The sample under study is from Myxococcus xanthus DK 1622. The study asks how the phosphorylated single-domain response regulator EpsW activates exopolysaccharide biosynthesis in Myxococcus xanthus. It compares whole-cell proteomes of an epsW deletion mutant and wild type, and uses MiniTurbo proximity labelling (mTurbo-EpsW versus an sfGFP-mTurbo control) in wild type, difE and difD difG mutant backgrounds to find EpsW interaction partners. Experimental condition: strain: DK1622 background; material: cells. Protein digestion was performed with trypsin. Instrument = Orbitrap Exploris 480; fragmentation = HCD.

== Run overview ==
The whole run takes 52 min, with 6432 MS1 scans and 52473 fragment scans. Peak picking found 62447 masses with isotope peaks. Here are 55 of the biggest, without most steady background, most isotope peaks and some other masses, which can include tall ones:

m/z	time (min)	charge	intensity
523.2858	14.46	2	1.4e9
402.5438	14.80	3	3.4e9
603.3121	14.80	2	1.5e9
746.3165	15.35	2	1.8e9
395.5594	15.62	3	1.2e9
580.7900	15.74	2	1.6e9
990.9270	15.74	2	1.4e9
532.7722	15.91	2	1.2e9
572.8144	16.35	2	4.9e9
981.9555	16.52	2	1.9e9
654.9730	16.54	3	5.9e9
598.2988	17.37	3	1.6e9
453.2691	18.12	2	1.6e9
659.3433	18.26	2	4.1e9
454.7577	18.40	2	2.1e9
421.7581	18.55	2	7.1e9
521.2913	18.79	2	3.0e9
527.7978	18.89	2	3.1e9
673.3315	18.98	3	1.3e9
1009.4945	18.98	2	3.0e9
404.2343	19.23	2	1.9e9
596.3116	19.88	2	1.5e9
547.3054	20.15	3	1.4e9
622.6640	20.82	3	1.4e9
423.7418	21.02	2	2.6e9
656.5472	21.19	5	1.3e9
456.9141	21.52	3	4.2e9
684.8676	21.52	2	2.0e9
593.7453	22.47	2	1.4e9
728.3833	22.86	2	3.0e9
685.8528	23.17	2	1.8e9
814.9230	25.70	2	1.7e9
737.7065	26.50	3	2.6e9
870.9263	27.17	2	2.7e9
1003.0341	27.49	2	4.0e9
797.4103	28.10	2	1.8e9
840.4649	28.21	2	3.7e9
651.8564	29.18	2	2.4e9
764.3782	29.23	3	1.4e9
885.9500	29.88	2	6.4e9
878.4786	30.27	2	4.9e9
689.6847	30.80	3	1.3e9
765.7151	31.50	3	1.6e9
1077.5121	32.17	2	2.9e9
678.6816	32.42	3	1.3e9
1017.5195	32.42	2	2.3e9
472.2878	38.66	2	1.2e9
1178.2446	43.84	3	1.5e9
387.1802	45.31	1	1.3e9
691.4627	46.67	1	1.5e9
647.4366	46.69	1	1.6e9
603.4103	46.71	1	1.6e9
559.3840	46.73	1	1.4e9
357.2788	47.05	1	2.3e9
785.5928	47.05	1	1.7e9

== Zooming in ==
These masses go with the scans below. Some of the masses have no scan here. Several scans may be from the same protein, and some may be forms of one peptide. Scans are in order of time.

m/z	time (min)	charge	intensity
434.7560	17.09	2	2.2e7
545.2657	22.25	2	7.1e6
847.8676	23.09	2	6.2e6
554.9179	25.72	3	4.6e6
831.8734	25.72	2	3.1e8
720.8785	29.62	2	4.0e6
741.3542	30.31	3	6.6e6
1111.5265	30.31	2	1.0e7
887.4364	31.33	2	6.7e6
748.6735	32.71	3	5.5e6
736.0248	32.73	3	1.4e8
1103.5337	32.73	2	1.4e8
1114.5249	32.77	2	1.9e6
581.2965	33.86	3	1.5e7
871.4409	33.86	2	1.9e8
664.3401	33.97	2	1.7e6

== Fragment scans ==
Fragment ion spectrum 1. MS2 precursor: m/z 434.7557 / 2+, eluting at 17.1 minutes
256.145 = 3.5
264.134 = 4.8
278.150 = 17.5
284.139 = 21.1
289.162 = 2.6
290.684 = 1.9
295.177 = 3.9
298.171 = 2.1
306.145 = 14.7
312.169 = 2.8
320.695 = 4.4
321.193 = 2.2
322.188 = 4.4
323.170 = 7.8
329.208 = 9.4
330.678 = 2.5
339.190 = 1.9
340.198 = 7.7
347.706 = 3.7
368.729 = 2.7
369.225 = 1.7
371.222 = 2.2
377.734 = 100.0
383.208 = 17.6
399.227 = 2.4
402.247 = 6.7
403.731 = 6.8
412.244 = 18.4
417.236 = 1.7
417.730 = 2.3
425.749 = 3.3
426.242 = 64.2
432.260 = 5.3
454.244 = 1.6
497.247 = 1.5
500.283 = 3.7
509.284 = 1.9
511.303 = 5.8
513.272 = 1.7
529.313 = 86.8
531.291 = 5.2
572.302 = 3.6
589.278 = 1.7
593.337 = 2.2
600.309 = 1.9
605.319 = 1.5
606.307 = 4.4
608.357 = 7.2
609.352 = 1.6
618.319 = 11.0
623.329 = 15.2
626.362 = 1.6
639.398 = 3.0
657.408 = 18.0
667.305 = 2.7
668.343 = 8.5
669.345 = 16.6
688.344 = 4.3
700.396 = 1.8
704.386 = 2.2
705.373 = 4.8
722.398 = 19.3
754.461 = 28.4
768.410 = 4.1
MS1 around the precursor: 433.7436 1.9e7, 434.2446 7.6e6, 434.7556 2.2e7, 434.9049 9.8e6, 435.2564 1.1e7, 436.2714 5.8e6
Peak labels:
- y6++, 377.734
- y4, 529.313
- parent-NH3++, 426.242
- y6, 754.461
- int. PW, 284.139
- b6, 722.398
- y5, 657.408
- int. PWV, 383.208
- b5, 623.329
- y5++, 329.208
- b3-NH3, 323.170
- b3, 340.198
- int. PKPWV, 608.357
- y4-H2O, 511.303
- y3, 432.260
- b6-NH3, 705.373
- y5-NH3++, 320.695
- b3-H2O, 322.188
- b5-NH3, 606.307
- int. PW-CO, 256.145
- parent-H2O++, 425.749
- b5++, 312.169
- b6-H2O, 704.386
- int. PKPW, 509.284
- y6-NH3++, 369.225
- b5-H2O, 605.319
Best match: NPKPWVK
How sure: confident
From: Aconitate hydratase (acnA, Q1DCK3)

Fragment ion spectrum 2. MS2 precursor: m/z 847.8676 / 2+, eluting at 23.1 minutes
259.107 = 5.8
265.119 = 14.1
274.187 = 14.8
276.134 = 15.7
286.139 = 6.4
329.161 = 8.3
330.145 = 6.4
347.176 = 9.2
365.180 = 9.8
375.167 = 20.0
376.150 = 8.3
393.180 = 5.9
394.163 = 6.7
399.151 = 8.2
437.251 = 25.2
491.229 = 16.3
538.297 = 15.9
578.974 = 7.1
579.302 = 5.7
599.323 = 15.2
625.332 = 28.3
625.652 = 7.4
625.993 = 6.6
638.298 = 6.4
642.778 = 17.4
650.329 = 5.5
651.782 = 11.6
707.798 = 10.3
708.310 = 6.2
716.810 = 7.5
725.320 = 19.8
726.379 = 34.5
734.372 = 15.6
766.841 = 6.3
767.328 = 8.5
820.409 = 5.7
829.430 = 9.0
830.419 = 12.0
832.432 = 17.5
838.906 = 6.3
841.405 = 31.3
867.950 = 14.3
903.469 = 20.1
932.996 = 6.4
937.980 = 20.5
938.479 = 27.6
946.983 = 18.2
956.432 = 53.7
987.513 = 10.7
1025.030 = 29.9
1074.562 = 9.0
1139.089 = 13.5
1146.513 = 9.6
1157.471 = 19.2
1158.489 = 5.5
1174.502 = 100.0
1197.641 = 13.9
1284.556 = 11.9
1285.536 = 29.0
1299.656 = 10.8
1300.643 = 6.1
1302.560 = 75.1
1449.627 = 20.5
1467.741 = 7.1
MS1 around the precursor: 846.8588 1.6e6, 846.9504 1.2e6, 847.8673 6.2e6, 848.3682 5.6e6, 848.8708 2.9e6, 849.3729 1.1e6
Peak labels:
- y9, 1174.502
- y10, 1302.560
- y8, 956.432
- y6, 726.379
- y7, 841.405
- y10-NH3, 1285.536
- y5, 625.332
- y3, 437.251
- y11, 1449.627
- b4-H2O, 375.167
- y11++, 725.320
- y9-NH3, 1157.471
- y10-H2O++, 642.778
- y4, 538.297
- int. FQ, 276.134
- y2, 274.187
- int. TY, 265.119
- y10-H2O, 1284.556
- y10++, 651.782
- a4, 365.180
- y12-NH3++, 767.328
- y11-NH3++, 716.810
- y12-H2O++, 766.841
- b4, 393.180
Best match: GSTFQW[Dioxidation]DDTSTYVR
How sure: fairly confident
From: Aconitate hydratase (acnA, Q1DCK3)

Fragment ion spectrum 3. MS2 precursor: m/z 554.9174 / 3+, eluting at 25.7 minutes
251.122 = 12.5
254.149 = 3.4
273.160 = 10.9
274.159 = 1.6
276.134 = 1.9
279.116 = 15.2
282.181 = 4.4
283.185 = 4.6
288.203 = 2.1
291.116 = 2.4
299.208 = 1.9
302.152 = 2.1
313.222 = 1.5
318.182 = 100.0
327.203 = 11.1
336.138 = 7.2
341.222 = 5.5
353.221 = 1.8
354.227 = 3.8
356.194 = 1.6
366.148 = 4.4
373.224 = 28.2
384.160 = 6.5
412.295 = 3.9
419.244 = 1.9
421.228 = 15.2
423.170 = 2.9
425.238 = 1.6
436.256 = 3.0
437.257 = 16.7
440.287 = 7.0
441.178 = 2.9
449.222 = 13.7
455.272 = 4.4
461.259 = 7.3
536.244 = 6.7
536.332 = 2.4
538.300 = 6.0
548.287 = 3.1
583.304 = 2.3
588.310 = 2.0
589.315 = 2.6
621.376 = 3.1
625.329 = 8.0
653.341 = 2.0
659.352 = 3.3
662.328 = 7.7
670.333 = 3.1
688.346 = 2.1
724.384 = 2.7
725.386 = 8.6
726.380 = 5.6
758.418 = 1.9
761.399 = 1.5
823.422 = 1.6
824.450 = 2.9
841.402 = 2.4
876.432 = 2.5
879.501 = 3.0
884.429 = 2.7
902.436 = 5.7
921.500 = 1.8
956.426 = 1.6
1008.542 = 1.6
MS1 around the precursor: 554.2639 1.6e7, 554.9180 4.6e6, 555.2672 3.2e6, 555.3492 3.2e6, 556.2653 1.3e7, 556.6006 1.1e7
Relative to scan 2, this peptide measures about 31.99 Da lighter. Shared peaks include that scan's y3, y4, y5, y6, y7 and y8.
Peak labels:
- y3, 437.257
- y5, 625.329
- y4, 538.300
- y6, 726.380
- y7, 841.402
- y3-H2O, 419.244
- y8, 956.426
Best match: GSTFQWDDTSTYVR
How sure: fairly confident
From: Aconitate hydratase (acnA, Q1DCK3)

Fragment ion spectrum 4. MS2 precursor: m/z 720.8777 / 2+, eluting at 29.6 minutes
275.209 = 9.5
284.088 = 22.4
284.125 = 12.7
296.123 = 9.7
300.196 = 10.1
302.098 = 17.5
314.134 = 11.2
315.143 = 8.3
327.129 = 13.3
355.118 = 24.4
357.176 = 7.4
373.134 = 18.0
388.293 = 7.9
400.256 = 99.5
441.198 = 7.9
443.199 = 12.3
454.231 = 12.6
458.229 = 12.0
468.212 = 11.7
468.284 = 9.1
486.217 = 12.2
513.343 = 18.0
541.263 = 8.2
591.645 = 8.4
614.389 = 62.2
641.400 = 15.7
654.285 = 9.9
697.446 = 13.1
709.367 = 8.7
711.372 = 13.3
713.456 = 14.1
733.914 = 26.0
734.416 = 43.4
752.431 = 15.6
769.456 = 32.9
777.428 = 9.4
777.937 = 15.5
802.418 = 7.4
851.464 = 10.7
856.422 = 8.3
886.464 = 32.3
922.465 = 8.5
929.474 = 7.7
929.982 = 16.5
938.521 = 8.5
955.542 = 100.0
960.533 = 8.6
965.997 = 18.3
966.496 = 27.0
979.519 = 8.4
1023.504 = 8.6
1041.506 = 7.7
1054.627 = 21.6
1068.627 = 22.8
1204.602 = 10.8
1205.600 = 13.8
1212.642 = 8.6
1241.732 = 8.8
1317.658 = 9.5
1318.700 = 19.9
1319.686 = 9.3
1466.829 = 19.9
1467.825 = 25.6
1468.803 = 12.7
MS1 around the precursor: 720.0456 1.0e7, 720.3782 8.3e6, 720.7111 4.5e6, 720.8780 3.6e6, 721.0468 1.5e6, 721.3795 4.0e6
Peak labels:
- y8, 955.542
- y4, 400.256
- y7, 769.456
- b4-H2O, 355.118
- y9, 1068.627
- b3-H2O, 284.088
- b4, 373.134
- y5, 513.343
- b3, 302.098
- y6, 641.400
- y7-NH3, 752.431
- b5, 486.217
- b5-H2O, 468.212
- b6-H2O, 654.285
- b9-H2O, 1023.504
- y8-NH3, 938.521
- b9, 1041.506
- int. GDAL, 357.176
Best match: EGDALWQQLPVGK
How sure: confident
From: Aconitate hydratase (acnA, Q1DCK3)

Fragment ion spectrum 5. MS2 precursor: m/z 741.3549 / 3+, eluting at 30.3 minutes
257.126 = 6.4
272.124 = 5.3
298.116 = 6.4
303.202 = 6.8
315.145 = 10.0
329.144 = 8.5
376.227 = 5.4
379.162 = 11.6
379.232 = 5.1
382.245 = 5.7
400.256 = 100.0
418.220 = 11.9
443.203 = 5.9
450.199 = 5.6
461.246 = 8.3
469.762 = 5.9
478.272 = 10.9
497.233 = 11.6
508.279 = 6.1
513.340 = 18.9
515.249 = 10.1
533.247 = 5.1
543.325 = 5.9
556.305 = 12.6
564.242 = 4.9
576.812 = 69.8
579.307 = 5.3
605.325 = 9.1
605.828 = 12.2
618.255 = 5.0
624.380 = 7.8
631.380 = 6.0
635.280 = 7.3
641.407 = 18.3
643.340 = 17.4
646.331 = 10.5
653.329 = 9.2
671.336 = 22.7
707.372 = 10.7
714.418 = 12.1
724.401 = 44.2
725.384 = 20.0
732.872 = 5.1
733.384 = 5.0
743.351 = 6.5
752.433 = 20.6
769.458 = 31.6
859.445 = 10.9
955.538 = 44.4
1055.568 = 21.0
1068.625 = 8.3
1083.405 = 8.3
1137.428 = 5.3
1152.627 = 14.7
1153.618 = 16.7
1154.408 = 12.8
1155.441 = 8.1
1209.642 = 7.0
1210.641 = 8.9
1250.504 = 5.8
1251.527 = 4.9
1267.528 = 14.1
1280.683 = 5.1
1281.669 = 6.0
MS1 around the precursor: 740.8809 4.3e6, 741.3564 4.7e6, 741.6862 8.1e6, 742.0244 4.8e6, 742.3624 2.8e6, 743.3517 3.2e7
Compared with scan 4, the neutral mass is about 781.30 Da heavier. The peaks in common include that scan's y4, y5, y7, y8 and y9. Shifted by that mass: that scan's b3 to 1083.405 (b10 here), b5 to 1267.528 (b12 here).
Peak labels:
- y4, 400.256
- y8, 955.538
- y7, 769.458
- y7-NH3, 752.433
- y5, 513.340
- b12, 1267.528
- b3, 379.162
- y8++, 478.272
- y9, 1068.625
- b10, 1083.405
- b6, 635.280
- y3, 303.202
- int. ANA, 257.126
- int. WQQ, 443.203
- y8-NH3++, 469.762
- b12-NH3, 1250.504
- y4-H2O, 382.245
- b4, 450.199
- b6-NH3, 618.255
- b5, 564.242
Best match: SQYANAM[Oxidation]EGDALWQQLPVGK
How sure: confident
From: Aconitate hydratase (acnA, Q1DCK3)

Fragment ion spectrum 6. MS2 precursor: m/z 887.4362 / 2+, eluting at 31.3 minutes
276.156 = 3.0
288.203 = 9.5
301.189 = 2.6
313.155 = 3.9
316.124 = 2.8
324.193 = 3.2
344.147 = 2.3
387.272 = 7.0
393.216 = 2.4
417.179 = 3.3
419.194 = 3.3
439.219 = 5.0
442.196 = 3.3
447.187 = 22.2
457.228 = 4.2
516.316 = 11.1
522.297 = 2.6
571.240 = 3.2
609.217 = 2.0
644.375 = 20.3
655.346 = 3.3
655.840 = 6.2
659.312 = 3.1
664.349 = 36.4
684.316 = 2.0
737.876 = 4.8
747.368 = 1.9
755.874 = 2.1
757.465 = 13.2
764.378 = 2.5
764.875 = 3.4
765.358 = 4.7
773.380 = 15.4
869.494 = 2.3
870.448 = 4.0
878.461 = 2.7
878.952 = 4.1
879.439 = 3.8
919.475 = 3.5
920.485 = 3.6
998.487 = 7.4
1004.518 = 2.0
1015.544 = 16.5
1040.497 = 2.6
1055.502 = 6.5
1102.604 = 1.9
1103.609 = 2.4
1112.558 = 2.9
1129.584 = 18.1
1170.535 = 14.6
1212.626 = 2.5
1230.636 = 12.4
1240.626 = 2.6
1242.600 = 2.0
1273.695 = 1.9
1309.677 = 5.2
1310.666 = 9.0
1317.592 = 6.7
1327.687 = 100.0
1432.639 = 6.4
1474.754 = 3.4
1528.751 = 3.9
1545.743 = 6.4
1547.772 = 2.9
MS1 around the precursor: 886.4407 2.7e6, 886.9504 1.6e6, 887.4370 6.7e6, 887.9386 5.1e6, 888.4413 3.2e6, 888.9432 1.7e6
Peak labels:
- y11, 1327.687
- y11++, 664.349
- b3, 447.187
- y5, 644.375
- y9, 1129.584
- y8, 1015.544
- y12++, 773.380
- y6, 757.465
- y10, 1230.636
- y4, 516.316
- y2, 288.203
- y11-NH3, 1310.666
- y3, 387.272
- y12, 1545.743
- y11-NH3++, 655.840
- y11-H2O, 1309.677
- y12-NH3++, 764.875
- y11-H2O++, 655.346
- a3, 419.194
- int. PTNE, 442.196
- int. W[Dioxidation]PT, 417.179
- int. PTNEE, 571.240
- y9-NH3, 1112.558
- y10-H2O, 1212.626
- y12-H2O++, 764.378
- int. PTNEEI, 684.316
Best match: DIW[Dioxidation]PTNEEIQEVIR
How sure: fairly confident
From: Aconitate hydratase (acnA, Q1DCK3)

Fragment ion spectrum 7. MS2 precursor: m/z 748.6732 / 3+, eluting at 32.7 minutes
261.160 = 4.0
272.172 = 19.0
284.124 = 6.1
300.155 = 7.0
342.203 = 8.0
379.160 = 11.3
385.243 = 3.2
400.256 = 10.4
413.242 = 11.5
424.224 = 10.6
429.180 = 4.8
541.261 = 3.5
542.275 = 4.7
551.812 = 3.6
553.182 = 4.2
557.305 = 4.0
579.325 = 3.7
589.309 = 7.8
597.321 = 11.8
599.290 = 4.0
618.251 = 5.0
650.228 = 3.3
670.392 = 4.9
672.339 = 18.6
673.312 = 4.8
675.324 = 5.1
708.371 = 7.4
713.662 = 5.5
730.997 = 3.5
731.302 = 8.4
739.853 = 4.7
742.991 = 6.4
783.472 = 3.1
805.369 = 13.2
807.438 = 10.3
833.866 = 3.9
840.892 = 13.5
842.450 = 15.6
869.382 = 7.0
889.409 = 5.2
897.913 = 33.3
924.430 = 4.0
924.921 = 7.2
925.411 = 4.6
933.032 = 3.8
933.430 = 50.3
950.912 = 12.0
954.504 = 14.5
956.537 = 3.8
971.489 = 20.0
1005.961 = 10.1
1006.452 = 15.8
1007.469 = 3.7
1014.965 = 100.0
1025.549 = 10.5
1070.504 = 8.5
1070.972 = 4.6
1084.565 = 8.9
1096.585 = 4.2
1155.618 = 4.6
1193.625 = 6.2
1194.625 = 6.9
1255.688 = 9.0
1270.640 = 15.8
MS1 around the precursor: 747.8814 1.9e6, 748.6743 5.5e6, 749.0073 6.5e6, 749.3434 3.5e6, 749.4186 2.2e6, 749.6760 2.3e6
Peak labels:
- y18++, 1014.965
- y17++, 933.430
- y16++, 897.913
- y18-NH3++, 1006.452
- y15++, 840.892
- y14++, 805.369
- b3, 379.160
- y4, 400.256
- y18-H2O++, 1005.961
- y17-NH3++, 924.921
- b6-NH3, 618.251
- y13++, 739.853
- y17-H2O++, 924.430
Best match: SQYANAMEGDALWQQLPVGK with a calcium ion in place of two protons (+37.947 Da) (unlocalised)
How sure: tentative
From: Aconitate hydratase (acnA, Q1DCK3), if the peptide is right

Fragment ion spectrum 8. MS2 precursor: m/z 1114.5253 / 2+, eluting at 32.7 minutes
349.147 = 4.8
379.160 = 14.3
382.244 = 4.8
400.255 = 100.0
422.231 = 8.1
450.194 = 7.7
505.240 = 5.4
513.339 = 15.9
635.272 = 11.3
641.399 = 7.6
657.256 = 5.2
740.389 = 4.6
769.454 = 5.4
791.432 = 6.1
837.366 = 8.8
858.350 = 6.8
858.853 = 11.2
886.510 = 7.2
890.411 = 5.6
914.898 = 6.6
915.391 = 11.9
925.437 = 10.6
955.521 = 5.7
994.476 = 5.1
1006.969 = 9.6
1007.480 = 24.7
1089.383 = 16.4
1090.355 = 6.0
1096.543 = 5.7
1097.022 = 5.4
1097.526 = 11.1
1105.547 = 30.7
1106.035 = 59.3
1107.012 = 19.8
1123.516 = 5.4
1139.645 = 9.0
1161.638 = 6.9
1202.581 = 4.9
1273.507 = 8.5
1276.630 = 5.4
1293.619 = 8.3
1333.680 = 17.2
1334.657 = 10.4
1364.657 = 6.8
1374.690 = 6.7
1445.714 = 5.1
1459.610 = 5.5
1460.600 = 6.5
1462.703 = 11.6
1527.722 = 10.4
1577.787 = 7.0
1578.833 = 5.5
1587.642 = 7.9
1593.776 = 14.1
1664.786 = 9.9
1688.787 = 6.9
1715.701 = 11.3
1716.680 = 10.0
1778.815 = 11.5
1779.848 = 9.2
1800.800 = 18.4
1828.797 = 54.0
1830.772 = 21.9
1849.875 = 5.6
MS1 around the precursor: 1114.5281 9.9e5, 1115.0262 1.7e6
Against scan 5, this peptide measures about 5.99 Da heavier. The peaks in common include scan 5's b3, b4, b6, y4, y5, y7 and y8. Moved by the same mass: that scan's b10 to 1089.383, b12 to 1273.507.
Peak labels:
- y4, 400.255
- b16, 1828.797
- a16, 1800.800
- y12, 1333.680
- b10, 1089.383
- y5, 513.339
- b3, 379.160
- y14, 1593.776
- y13, 1462.703
- y16, 1778.815
- b6, 635.272
- b15, 1715.701
- y17++, 925.437
- y15, 1664.786
- y18++, 1006.969
- y10, 1139.645
- b12, 1273.507
- b14, 1587.642
- b4, 450.194
- y6, 641.399
- y8, 955.521
- y17, 1849.875
- b13, 1459.610
- y7, 769.454
- y13-NH3, 1445.714
- int. YAN, 349.147
- y4-H2O, 382.244
Best match: SQYANAMEGDALWQQLPVGK + a sodium ion in place of a proton (+21.982 Da) (site open)
How sure: fairly confident
From: Aconitate hydratase (acnA, Q1DCK3)

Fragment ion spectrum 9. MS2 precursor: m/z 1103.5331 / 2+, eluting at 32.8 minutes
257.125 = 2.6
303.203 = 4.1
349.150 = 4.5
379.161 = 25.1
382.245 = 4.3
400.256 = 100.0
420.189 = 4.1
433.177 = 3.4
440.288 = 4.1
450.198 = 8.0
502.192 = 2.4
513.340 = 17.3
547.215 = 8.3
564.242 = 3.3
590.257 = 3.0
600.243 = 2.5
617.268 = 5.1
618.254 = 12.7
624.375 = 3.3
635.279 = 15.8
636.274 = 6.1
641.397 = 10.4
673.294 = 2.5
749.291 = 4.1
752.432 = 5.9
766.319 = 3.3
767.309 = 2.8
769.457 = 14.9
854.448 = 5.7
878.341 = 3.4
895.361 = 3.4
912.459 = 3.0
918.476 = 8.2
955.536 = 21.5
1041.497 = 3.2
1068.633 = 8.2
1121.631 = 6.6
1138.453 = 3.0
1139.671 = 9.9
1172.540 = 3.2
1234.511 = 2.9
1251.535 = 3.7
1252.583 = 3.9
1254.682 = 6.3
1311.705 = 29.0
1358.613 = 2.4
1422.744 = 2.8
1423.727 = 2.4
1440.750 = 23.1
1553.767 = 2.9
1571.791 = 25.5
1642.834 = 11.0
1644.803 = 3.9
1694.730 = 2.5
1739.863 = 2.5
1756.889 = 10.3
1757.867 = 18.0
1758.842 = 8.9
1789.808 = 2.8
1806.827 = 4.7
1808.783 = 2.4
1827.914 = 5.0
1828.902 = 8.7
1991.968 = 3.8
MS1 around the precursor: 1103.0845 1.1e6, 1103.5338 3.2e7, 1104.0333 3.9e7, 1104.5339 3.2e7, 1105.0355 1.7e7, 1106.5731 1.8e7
Compared with scan 5, the neutral mass is about 15.99 Da lighter. The peaks in common include scan 5's b4, b5, b6, y3, y4, y5, y7 and y8. Shifted by that mass: scan 5's b12 to 1251.535.
Peak labels:
- y4, 400.256
- y12, 1311.705
- y14, 1571.791
- b3, 379.161
- y13, 1440.750
- y8, 955.536
- y5, 513.340
- b6, 635.279
- y7, 769.457
- b6-NH3, 618.254
- y15, 1642.834
- y6, 641.397
- y17 M+1, 1828.902
- b5-NH3, 547.215
- b4, 450.198
- y11, 1254.682
- y7-NH3, 752.432
- b6-H2O, 617.268
- y17, 1827.914
- b16, 1806.827
- int. YAN, 349.150
- y4-H2O, 382.245
- b7-NH3, 749.291
- y3, 303.203
- int. YANA, 420.189
- b12, 1251.535
- b8, 895.361
- b8-NH3, 878.341
- b7, 766.319
- y6-NH3, 624.375
- b5, 564.242
- b11, 1138.453
- y14-H2O, 1553.767
- b12-NH3, 1234.511
- y13-H2O, 1422.744
- int. QQ, 257.125
- y13-NH3, 1423.727
Best match: SQYANAMEGDALWQQLPVGK
How sure: confident
From: Aconitate hydratase (acnA, Q1DCK3)

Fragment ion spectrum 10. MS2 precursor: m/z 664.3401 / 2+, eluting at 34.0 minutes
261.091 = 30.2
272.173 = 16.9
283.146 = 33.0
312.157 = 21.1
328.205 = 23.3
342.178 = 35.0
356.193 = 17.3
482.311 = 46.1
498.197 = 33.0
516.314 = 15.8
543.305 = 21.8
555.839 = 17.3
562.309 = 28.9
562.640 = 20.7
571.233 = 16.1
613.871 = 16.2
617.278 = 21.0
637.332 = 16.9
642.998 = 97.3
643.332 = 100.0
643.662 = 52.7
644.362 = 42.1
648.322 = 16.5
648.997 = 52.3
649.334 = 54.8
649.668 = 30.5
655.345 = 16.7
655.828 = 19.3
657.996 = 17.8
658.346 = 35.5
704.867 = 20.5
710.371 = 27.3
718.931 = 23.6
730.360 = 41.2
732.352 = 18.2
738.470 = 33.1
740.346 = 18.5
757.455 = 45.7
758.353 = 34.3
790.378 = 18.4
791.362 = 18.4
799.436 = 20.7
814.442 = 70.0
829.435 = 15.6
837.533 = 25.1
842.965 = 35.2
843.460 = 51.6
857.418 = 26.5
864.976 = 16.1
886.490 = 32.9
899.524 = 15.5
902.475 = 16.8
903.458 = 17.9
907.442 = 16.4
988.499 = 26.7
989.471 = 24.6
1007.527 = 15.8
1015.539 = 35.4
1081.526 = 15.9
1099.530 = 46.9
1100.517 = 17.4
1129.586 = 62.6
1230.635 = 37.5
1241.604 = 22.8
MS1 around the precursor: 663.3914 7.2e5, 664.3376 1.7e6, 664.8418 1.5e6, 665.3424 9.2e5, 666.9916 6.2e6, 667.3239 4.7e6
Compared with scan 6, the neutral mass is about 446.19 Da lighter. The peaks in common include scan 6's y4, y5, y6, y8, y9 and y10.
Peak labels:
- y9, 1129.586
- y6, 757.455
- y5, 644.362
- y10, 1230.635
- y8, 1015.539
- y7, 886.490
- parent-NH3++, 655.828
- parent-H2O++, 655.345
- b5, 571.233
- y4, 516.314
Best match: PTNEEIQEVIR
How sure: fairly confident
From: Aconitate hydratase (acnA, Q1DCK3)

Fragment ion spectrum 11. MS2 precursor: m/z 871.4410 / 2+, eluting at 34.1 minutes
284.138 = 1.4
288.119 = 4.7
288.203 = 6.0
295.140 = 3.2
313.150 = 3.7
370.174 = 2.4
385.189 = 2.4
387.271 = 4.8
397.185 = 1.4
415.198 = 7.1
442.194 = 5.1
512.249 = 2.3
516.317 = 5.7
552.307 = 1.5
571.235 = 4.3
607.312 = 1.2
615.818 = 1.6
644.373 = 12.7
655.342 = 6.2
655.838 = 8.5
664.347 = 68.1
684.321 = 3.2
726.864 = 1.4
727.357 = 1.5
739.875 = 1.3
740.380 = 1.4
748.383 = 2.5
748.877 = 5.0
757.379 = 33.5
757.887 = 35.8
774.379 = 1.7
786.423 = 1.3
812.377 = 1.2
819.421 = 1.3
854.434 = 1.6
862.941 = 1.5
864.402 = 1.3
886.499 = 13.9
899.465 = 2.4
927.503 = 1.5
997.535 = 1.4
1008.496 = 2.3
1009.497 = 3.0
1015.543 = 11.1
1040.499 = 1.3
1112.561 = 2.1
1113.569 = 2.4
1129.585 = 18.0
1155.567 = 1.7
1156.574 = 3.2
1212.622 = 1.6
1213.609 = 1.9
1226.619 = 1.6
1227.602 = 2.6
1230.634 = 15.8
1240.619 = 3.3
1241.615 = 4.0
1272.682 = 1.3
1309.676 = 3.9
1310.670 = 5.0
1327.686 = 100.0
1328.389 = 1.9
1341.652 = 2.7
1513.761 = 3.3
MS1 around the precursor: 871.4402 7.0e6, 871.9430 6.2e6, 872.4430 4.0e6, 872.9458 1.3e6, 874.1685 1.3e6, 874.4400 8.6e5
Against scan 6, this peptide measures about 31.99 Da lighter. Recurring here: scan 6's y3, y4, y5, y8, y9, y10, y11 and y11++. Moved by the same mass, divided by the ion's charge: scan 6's b3 to 415.198, y12 to 1513.761, y12++ to 757.379.
Peak labels:
- y11, 1327.686
- y11++, 664.347
- y12++ M+1, 757.887
- y12++, 757.379
- y9, 1129.585
- y10, 1230.634
- y7, 886.499
- y5, 644.373
- y8, 1015.543
- y11-NH3++, 655.838
- b3, 415.198
- y11-H2O++, 655.342
- y2, 288.203
- y4, 516.317
- int. PTNE, 442.194
- y11-NH3, 1310.670
- y12-NH3++, 748.877
- y3, 387.271
- int. PTNEE, 571.235
- y11-H2O, 1309.676
- int. PTN, 313.150
- y12, 1513.761
- int. PTN-H2O, 295.140
- int. PTNEEI, 684.321
- y12-H2O++, 748.383
- y9-NH3 M+1, 1113.569
- int. WPT, 385.189
- b4, 512.249
- y9-NH3, 1112.561
- y10-NH3, 1213.609
- y10++, 615.818
- y10-H2O, 1212.622
- int. WP, 284.138
- b3-H2O, 397.185
- y8-H2O, 997.535
- y10-NH3++, 607.312
Best match: DIWPTNEEIQEVIR
How sure: confident
From: Aconitate hydratase (acnA, Q1DCK3)

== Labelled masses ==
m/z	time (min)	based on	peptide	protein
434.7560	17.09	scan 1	NPKPWVK	acnA
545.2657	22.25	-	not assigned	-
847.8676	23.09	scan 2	GSTFQW[Dioxidation]DDTSTYVR	acnA
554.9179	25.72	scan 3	GSTFQWDDTSTYVR	acnA
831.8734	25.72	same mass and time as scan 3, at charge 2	GSTFQWDDTSTYVR	acnA
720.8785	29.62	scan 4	EGDALWQQLPVGK	acnA
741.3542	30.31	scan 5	SQYANAM[Oxidation]EGDALWQQLPVGK	acnA
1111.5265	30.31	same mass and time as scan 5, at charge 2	SQYANAM[Oxidation]EGDALWQQLPVGK	acnA
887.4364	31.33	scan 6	DIW[Dioxidation]PTNEEIQEVIR	acnA
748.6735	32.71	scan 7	SQYANAMEGDALWQQLPVGK, carrying a calcium ion in place of two protons (+37.947 Da) at an undetermined site (only a guess)	acnA, if the peptide is right
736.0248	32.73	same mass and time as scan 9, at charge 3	SQYANAMEGDALWQQLPVGK	acnA
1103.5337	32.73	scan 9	SQYANAMEGDALWQQLPVGK	acnA
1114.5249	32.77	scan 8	SQYANAMEGDALWQQLPVGK and a sodium ion in place of a proton (+21.982 Da), position not fixed by the fragments	acnA
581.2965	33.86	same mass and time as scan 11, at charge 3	DIWPTNEEIQEVIR	acnA
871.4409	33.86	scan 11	DIWPTNEEIQEVIR	acnA
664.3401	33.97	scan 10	PTNEEIQEVIR	acnA

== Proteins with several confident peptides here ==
- Scans 1, 2, 3, 4, 5, 6, 8, 9, 10 and 11: 6 peptides of Aconitate hydratase (acnA, Q1DCK3). These scans cover residues 476-482, 602-615 and 625-658 of its 909 residues. Scan 7 may belong here too.